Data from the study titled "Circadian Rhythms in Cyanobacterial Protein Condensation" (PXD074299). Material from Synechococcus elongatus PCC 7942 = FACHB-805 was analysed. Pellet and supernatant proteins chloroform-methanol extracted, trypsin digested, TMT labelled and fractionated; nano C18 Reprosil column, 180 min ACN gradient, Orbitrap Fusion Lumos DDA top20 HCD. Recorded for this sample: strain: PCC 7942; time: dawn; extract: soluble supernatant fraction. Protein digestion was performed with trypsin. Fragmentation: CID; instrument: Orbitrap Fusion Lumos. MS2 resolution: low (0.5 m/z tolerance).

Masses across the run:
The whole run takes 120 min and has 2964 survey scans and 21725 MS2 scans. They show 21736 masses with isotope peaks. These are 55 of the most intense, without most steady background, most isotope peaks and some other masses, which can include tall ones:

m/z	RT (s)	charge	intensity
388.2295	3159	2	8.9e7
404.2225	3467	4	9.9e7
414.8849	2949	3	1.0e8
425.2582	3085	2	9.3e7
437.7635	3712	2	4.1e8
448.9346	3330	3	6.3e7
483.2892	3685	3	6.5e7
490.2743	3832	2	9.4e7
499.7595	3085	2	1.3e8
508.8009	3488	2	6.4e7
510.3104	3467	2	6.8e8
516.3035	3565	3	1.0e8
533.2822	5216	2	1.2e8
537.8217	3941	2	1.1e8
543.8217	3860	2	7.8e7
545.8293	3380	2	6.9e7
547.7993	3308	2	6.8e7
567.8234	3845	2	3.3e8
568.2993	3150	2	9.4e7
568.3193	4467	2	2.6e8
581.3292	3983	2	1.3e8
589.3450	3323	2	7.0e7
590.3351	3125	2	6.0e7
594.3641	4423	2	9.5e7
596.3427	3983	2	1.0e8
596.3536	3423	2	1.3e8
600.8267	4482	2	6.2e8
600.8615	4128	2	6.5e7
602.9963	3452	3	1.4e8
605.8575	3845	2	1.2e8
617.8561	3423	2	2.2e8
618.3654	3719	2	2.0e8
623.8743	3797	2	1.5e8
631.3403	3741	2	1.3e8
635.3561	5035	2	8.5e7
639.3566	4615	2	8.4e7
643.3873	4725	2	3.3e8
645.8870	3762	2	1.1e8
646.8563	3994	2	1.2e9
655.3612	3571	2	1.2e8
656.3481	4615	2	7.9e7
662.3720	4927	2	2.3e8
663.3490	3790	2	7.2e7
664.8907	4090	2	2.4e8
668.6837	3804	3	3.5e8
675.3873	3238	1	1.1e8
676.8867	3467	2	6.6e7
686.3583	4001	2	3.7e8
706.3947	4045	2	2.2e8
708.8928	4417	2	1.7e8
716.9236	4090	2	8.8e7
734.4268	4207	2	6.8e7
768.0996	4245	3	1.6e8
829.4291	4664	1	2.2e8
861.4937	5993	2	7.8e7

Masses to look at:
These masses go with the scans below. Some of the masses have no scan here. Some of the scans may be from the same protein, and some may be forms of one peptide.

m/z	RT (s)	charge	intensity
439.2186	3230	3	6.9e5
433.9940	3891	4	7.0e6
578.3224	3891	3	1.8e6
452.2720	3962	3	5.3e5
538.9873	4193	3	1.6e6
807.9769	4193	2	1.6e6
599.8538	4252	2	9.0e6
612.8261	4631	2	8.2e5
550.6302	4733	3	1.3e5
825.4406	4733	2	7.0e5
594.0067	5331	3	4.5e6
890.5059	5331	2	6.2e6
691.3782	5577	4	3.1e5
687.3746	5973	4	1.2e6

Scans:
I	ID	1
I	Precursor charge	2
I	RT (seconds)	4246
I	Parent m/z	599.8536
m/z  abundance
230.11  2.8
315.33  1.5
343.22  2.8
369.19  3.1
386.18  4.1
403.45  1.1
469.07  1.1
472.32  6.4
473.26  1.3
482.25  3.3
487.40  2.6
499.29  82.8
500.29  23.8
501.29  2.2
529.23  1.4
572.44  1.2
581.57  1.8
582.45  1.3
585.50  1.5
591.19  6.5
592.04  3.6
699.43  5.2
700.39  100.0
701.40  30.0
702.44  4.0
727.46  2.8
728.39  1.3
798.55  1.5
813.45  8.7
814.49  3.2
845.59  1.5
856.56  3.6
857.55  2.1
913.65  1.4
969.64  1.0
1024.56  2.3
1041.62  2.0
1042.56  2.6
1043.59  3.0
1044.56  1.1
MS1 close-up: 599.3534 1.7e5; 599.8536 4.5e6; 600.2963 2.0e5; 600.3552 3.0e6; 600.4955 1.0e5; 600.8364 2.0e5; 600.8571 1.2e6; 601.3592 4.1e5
Peak annotations: y3 +PNR 386.18, y4 +I 499.29, y6 +ID 727.46, y7 +E 856.56, b1 +(tmt)-I 343.22, b2 +E 472.32, b4 +ID 700.39, b5 +I 813.45, b7 +PN 1024.56, y3-17 369.19, y4-17 482.25, b2 13C 473.26, y4 13C 500.29, b4 13C 701.40, y6 13C 728.39, b5 13C 814.49, y7 13C 857.55
Leading candidate: (tmt)-IEIDIPNR, 0.99
Source protein: Dihydroxy-acid dehydratase (ilvD, Q31QL1)

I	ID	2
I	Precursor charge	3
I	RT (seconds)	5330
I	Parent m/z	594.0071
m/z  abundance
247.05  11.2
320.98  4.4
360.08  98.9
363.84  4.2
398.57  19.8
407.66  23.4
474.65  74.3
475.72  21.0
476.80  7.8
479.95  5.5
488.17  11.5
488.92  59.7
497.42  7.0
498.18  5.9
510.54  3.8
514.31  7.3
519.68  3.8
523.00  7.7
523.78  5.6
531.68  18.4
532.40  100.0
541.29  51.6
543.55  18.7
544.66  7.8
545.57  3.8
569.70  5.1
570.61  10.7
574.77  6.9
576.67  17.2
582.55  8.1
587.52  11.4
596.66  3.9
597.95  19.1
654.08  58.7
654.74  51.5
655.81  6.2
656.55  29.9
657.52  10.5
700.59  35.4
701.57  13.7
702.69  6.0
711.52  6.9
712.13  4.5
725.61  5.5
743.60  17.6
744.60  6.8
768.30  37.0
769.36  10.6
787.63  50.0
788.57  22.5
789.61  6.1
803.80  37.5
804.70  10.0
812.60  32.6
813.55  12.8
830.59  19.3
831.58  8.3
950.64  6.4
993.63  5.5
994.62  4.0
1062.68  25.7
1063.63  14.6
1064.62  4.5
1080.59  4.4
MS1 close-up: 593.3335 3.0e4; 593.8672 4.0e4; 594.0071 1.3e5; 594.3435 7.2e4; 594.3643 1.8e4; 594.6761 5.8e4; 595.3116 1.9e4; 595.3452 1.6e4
Peak annotations: y5 587.52, y6 +L 700.59, y7 +S 787.63, y8 +Y 950.64, y9(2+) +S 519.68, b3 +(tmt)-ALE 543.55, b4 +I 656.55, b5 +S 743.60, b6 +S 830.59, b7 +Y 993.63, b7(2+) 497.42, b8 +S 1080.59, b8(2+) 541.29, b10(2+) +LI 654.08, b11(2+) +D 711.52, b12(2+) +L 768.30, b13(2+) +A 803.80, y9-18(2+) 510.54, b5-18 725.61, b6-18 812.60, b8-18 1062.68, b3 13C 544.66, b4 13C 657.52, y6 13C 701.57, b5 13C 744.60, y7 13C 788.57, b6-18 13C 813.55, b6 13C 831.58, b7 13C 994.62, b8-18 13C 1063.63
Leading candidate: (tmt)-ALEISSYSLIDLAR, 0.99
Source protein: Enoyl-[acyl-carrier-protein] reductase [NADH] (Synpcc7942_0126, Q31S11)

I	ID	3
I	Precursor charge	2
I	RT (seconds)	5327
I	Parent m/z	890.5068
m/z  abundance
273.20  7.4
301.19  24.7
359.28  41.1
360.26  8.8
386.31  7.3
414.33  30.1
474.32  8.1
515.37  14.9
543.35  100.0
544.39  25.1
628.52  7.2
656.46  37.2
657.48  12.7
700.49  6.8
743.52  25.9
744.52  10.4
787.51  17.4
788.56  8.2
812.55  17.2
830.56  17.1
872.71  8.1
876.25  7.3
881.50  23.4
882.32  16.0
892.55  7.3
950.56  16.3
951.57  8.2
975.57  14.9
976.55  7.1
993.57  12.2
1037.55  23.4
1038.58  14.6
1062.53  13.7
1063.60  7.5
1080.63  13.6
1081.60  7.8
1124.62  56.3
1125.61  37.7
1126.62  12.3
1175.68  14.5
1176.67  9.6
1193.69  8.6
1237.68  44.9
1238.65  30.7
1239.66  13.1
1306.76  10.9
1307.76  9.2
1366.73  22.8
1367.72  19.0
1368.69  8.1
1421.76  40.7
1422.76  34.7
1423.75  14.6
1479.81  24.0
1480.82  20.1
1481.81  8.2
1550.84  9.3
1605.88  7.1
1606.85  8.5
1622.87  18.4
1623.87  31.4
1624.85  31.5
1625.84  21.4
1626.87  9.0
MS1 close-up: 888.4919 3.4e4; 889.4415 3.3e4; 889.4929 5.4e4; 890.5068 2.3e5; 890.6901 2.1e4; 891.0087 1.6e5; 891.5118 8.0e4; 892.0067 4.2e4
The same neutral mass as scan 2, in a different charge state and at about the same time. Shared peaks include that scan's b4, b5, b6, b7, b8, y6, y7 and y8.
Peak annotations: y3 +LAR 359.28, y4 +D 474.32, y6 +LI 700.49, y7 +S 787.51, y8 +Y 950.56, y9 +S 1037.55, y10 +S 1124.62, y11 +I 1237.68, y12 +E 1366.73, y13 +L 1479.81, b1 +(tmt)-A 301.19, b2 +L 414.33, b3 +E 543.35, b4 +I 656.46, b5 +S 743.52, b6 +S 830.56, b7 +Y 993.57, b8 +S 1080.63, b9 +L 1193.69, b10 +I 1306.76, b11 +D 1421.76, b13 +LA 1605.88, b6-18 812.55, b7-18 975.57, b8-18 1062.53, b9-18 1175.68, a1 273.20, a2 386.31, a3 515.37, a4 628.52, precursor-18(2+) 881.50, y3 13C 360.26, b3 13C 544.39, b4 13C 657.48, b5 13C 744.52, y7 13C 788.56, y8 13C 951.57, y9 13C 1038.58, b8 13C 1081.60, y10 13C 1125.61, b9-18 13C 1176.67, y11 13C 1238.65, b10 13C 1307.76, y12 13C 1367.72, b11 13C 1422.76, y13 13C 1480.82, b13 13C 1606.85
Leading candidate: (tmt)-ALEISSYSLIDLAR, 0.99
Source protein: Enoyl-[acyl-carrier-protein] reductase [NADH] (Synpcc7942_0126, Q31S11)

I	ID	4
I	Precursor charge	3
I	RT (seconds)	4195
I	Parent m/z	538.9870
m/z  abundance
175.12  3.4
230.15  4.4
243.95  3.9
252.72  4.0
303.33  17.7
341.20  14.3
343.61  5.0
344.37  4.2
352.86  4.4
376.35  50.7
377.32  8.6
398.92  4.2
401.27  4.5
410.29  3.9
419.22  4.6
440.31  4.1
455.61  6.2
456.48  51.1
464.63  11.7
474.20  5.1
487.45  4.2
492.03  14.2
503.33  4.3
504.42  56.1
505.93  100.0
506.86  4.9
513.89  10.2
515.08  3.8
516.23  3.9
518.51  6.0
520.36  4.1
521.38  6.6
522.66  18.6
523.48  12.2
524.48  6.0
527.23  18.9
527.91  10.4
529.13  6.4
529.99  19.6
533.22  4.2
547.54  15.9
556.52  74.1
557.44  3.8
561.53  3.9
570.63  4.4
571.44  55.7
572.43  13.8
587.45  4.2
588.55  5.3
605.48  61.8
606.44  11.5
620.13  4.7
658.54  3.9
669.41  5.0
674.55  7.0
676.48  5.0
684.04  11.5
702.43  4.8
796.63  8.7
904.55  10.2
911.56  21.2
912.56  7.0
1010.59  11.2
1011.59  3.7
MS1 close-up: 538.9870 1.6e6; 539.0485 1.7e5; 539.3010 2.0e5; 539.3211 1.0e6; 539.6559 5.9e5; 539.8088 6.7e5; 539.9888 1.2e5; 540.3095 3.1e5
Peak annotations: y1 +K(tmt) 376.35, y2 +Q 504.42, y2(2+) 252.72, y3 +T 605.48, y3(2+) 303.33, y4(2+) +V 352.86, y5(2+) +D 410.29, y7(2+) +PQ 522.66, b3 +(tmt)-DLL 571.44, b5 +PQ 796.63, b5(2+) 398.92, b6 +D 911.56, b6(2+) 456.48, b7 +V 1010.59, b7(2+) 505.93, b8(2+) +T 556.52, y3-18 587.45, y7-18(2+) 513.89, b2-18 440.31, b8-18(2+) 547.54, y1 13C 377.32, b3 13C 572.43, y3 13C 606.44, b6 13C 912.56, b7 13C 1011.59
Leading candidate: (tmt)-DLLPQDVTQK(tmt), 0.99
Source protein: ATP phosphoribosyltransferase regulatory subunit (hisZ, Q55267)

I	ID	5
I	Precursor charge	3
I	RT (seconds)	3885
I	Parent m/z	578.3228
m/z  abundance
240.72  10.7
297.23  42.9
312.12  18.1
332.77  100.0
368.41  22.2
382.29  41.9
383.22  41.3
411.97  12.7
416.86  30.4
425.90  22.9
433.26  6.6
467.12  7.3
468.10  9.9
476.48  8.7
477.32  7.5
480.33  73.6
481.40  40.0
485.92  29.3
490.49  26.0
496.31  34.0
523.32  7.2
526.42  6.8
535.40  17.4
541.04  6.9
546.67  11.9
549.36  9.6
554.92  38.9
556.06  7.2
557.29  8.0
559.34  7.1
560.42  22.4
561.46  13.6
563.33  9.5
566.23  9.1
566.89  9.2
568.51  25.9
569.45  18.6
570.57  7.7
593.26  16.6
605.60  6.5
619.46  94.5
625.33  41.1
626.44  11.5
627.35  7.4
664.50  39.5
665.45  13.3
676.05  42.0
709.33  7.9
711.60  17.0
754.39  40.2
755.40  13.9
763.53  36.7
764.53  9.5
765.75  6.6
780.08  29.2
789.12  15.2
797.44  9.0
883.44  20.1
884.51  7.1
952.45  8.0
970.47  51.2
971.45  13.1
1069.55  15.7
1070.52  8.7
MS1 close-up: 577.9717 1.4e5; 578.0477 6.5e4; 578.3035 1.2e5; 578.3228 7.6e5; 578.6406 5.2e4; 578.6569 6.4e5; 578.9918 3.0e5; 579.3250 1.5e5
Peak annotations: y2 +HR 312.12, y3 +A 383.22, y4 +L 496.31, y5 +E 625.33, y6 +E 754.39, y7 +E 883.44, y8 +S 970.47, y8(2+) 485.92, y9 +V 1069.55, y9(2+) 535.40, b2 +(tmt)-IH 480.33, b2(2+) 240.72, b3 +L 593.26, b3(2+) 297.23, b4 +A 664.50, b4(2+) 332.77, b5 +V 763.53, b5(2+) 382.29, b6(2+) +S 425.90, b7(2+) +E 490.49, b8(2+) +E 554.92, b9(2+) +E 619.46, b10(2+) +L 676.05, b11(2+) +A 711.60, b12(2+) +H 780.08, y7-18(2+) 433.26, y8-18 952.45, y9-18(2+) 526.42, b6-18(2+) 416.86, y5 13C 626.44, b4 13C 665.45, y6 13C 755.40, b5 13C 764.53, y7 13C 884.51, y8 13C 971.45, y9 13C 1070.52
Leading candidate: (tmt)-IHLAVSEEELAHR, 0.99
Source protein: Dihydroxy-acid dehydratase (ilvD, Q31QL1)

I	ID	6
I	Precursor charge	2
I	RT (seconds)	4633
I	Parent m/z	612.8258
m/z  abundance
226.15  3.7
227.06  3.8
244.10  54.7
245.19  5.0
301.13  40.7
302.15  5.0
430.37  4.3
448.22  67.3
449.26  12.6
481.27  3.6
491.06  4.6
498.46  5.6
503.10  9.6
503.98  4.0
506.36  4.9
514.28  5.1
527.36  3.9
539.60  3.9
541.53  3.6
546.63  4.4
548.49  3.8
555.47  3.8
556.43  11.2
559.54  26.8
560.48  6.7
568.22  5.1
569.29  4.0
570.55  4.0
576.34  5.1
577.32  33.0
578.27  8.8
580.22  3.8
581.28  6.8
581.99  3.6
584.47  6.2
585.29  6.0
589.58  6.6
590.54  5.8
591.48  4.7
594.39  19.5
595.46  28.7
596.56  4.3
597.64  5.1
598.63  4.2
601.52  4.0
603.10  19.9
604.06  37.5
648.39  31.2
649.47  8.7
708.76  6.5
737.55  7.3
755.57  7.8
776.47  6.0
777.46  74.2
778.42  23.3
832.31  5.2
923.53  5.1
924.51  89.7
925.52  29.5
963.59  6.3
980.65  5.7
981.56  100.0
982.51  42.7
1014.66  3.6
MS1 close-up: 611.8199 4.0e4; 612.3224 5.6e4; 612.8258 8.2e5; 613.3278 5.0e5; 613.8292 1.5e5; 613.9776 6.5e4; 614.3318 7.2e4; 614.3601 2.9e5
Peak annotations: y2 +PQ 244.10, y3 +G 301.13, y4 +F 448.22, b2 +(tmt)-YL 506.36, b5 +AAE 777.46, b6 +F 924.51, b7 +G 981.56, y2-18 226.15, y2-17 227.06, b7-18 963.59, b3 or y5 577.32, y6 or b4 648.39, precursor-18(2+) 604.06, y4 13C 449.26, b5 13C 778.42, b6 13C 925.52, b7 13C 982.51
Leading candidate: (tmt)-YLAAEFGPQ, 0.99
Source protein: Enoyl-[acyl-carrier-protein] reductase [NADH] (Synpcc7942_0126, Q31S11)

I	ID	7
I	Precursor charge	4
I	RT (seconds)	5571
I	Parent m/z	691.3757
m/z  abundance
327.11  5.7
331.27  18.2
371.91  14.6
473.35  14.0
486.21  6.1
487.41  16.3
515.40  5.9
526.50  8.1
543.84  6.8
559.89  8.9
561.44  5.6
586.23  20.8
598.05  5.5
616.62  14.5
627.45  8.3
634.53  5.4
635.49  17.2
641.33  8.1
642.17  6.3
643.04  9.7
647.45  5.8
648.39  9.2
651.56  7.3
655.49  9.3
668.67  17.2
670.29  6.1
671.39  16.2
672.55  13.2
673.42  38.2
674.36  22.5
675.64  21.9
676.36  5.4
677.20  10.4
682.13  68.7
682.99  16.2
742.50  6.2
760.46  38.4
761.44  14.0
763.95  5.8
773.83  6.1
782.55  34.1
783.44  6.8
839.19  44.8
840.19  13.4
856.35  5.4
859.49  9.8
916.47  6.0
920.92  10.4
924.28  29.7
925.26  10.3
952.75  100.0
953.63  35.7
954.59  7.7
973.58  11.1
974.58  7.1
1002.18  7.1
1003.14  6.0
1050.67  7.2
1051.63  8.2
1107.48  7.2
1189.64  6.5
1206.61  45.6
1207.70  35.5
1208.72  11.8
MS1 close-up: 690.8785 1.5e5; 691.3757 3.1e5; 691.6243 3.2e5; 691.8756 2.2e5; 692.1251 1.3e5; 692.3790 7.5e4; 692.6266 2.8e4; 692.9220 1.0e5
Peak annotations: y9 1051.63, y9(2+) 526.50, y11(2+) +IH 651.56, y13(2+) +DM(ox) 782.55, y14(2+) +L 839.19, y14(3+) 559.89, y16(2+) +GI 924.28, y16(3+) 616.62, y17(2+) +G 952.75, y17(3+) 635.49, y18(2+) +V 1002.18, y18(3+) 668.67, b1 +(tmt)-T 331.27, b3 +LA 515.40, b6 +SSA 760.46, b7 +V 859.49, b8 +G 916.47, b9 +G 973.58, b15(2+) 856.35, b21(2+) 1189.64, b5-18 671.39, b6-18 742.50, a3 or b9(2+) 487.41, b6 13C 761.44
Leading candidate: (tmt)-TLASSAVGGILDM(ox)IHHVEETAPLR, 0.99
Source protein: Enoyl-[acyl-carrier-protein] reductase [NADH] (Synpcc7942_0126, Q31S11)

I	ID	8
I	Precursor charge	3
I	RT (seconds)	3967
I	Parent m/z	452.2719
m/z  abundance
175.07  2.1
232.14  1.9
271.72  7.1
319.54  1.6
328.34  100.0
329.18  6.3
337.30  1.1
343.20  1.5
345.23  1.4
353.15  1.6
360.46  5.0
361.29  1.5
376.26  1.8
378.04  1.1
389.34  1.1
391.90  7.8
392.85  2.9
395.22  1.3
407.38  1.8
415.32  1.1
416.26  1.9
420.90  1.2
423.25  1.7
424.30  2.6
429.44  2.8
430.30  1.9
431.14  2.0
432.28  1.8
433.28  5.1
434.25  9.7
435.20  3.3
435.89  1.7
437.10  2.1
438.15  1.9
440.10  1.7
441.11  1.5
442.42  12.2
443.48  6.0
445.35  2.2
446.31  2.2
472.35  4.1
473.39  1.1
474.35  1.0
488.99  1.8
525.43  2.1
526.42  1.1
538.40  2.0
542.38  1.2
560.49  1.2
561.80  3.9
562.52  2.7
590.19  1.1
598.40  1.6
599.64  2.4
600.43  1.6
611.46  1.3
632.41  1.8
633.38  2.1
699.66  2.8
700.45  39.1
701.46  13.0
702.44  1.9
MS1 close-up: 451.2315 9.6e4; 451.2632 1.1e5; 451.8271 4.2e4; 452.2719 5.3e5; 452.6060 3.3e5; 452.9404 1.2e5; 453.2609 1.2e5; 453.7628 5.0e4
Peak annotations: y1 +R 175.07, y3 +NR 445.35, y4(2+) +P 271.72, y5(2+) +I 328.34, y7(2+) +ID 442.42, b2 +(tmt)-IE 472.35, b4 +ID 700.45, b2 13C 473.39, b4 13C 701.46
Leading candidate: (tmt)-IEIDIPNRR, 0.99
Source protein: Dihydroxy-acid dehydratase (ilvD, Q31QL1)

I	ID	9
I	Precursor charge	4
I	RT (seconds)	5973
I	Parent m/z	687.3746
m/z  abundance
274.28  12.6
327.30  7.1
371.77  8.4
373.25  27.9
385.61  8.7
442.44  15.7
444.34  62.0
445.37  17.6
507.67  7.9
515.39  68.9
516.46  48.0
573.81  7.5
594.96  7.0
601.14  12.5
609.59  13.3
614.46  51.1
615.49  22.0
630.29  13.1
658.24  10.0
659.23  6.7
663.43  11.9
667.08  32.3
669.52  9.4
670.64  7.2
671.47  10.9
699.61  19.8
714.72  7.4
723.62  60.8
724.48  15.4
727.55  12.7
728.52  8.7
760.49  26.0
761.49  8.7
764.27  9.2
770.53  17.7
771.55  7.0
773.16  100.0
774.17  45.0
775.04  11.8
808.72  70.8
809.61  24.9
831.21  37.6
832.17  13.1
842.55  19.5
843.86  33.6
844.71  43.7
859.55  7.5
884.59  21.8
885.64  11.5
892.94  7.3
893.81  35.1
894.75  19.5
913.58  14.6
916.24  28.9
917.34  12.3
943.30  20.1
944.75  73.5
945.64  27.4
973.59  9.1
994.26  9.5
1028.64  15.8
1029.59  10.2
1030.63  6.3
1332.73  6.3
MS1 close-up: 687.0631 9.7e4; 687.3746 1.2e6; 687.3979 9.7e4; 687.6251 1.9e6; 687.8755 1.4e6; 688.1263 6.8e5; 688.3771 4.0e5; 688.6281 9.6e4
Relative to scan 7, this peptide measures about 16.00 Da lighter. Recurring here: scan 7's b3, b6, b7 and b9. Moved by the same mass, divided by the ion's charge: that scan's y14(2+) to 831.21, y16(2+) to 916.24, y17(2+) to 944.75, y17(3+) to 630.29, y18(2+) to 994.26.
Peak annotations: y10(2+) 594.96, y14(2+) 831.21, y16(2+) +GI 916.24, y17(2+) +G 944.75, y17(3+) 630.29, y18(2+) +V 994.26, y18(3+) 663.43, b2 +(tmt)-TL 444.34, b3 +A 515.39, b6 +SSA 760.49, b7 +V 859.55, b9 +GG 973.59, b12(2+) +ILD 658.24, b13(2+) +M 723.62, b5-18 671.47, b13-18(2+) 714.72, b2 13C 445.37, b6 13C 761.49
Leading candidate: (tmt)-TLASSAVGGILDMIHHVEETAPLR, 0.99
Source protein: Enoyl-[acyl-carrier-protein] reductase [NADH] (Synpcc7942_0126, Q31S11)

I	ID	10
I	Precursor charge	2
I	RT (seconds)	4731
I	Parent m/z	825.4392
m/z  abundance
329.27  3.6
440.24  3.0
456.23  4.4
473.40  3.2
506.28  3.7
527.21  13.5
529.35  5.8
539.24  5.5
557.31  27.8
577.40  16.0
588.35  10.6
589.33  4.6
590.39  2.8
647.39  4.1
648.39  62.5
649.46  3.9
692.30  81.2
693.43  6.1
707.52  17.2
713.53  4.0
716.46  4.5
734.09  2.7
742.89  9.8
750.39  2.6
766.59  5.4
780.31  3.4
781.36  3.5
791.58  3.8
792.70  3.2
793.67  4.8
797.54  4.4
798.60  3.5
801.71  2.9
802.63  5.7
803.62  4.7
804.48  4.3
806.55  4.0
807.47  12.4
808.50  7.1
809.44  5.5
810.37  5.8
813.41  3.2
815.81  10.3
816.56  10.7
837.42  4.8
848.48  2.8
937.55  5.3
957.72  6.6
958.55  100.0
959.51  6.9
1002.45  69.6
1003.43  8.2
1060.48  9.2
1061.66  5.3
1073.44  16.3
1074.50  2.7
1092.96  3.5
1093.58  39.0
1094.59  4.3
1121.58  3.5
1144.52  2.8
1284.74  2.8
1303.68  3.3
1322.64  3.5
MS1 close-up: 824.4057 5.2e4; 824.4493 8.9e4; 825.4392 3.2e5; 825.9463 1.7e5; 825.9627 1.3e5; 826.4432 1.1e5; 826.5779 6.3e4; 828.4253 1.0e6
Peak annotations: y6 692.30, y8 +GV 848.48, y10 +PG 1002.45, y11 +A 1073.44, y12 +A 1144.52, b2 +(tmt)-YL 506.28, b3 +A 577.40, b4 +A 648.39, b8 958.55, b11 +PTQ 1284.74, precursor-18(2+) 816.56, b4 13C 649.46, y6 13C 693.43, b8 13C 959.51, y10 13C 1003.43, y11 13C 1074.50
Leading candidate: (tmt)-YLAAPGGVPTQEAF, 0.99
Source protein: Dihydroxy-acid dehydratase (ilvD, Q31QL1)

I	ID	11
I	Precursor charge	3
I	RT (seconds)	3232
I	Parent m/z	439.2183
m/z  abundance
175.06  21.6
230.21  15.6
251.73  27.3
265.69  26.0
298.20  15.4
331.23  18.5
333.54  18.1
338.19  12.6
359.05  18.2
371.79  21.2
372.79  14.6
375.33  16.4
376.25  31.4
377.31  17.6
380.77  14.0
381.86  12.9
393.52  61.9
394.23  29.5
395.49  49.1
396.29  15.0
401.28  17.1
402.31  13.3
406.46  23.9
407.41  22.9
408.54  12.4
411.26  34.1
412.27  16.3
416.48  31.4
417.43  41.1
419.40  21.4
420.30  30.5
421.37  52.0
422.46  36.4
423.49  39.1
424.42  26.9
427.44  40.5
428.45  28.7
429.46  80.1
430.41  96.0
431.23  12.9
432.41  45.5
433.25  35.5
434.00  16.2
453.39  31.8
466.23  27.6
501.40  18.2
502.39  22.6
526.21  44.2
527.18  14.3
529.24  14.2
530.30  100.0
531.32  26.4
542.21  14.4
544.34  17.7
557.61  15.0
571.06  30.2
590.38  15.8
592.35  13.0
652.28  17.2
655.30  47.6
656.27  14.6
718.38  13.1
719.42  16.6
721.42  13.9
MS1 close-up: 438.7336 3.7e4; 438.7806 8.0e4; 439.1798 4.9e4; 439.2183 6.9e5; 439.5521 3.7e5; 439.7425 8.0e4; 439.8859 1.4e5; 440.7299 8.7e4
Peak annotations: y1 +R 175.06, y3 +VH 411.26, y4 +D 526.21, y5 +E 655.30, y6(2+) +M 393.52, b2 +(tmt)-YH 530.30, b2(2+) 265.69, b3(2+) +M 331.23, b5(2+) +ED 453.39, y4 13C 527.18, b2 13C 531.32, y5 13C 656.27
Leading candidate: (tmt)-YHMEDVHR, 0.99
Source protein: Dihydroxy-acid dehydratase (ilvD, Q31QL1)

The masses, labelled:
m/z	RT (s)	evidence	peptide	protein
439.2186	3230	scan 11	(tmt)-YHMEDVHR	ilvD
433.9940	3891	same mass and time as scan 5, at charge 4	(tmt)-IHLAVSEEELAHR	ilvD
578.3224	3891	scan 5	(tmt)-IHLAVSEEELAHR	ilvD
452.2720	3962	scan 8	(tmt)-IEIDIPNRR	ilvD
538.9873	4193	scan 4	(tmt)-DLLPQDVTQK(tmt)	hisZ
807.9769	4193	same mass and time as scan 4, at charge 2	(tmt)-DLLPQDVTQK(tmt)	hisZ
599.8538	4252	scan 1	(tmt)-IEIDIPNR	ilvD
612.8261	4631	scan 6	(tmt)-YLAAEFGPQ	Enoyl-[acyl-carrier-protein] reductase [NADH] (Q31S11)
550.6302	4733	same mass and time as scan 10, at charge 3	(tmt)-YLAAPGGVPTQEAF	ilvD
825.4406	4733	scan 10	(tmt)-YLAAPGGVPTQEAF	ilvD
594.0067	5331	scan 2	(tmt)-ALEISSYSLIDLAR	Enoyl-[acyl-carrier-protein] reductase [NADH] (Q31S11)
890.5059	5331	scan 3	(tmt)-ALEISSYSLIDLAR	Enoyl-[acyl-carrier-protein] reductase [NADH] (Q31S11)
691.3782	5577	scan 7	(tmt)-TLASSAVGGILDM(ox)IHHVEETAPLR	Enoyl-[acyl-carrier-protein] reductase [NADH] (Q31S11)
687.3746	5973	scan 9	(tmt)-TLASSAVGGILDMIHHVEETAPLR	Enoyl-[acyl-carrier-protein] reductase [NADH] (Q31S11)

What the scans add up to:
- Scans 1, 5, 8, 10 and 11: 5 peptides of Dihydroxy-acid dehydratase (ilvD, Q31QL1). These scans cover residues 321-328, 379-392 and 548-569 of its 619 residues.
- Scans 2, 3, 6, 7 and 9: 3 peptides of Enoyl-[acyl-carrier-protein] reductase [NADH] (Synpcc7942_0126, Q31S11). These scans cover residues 118-131, 174-182 and 196-219 of its 258 residues.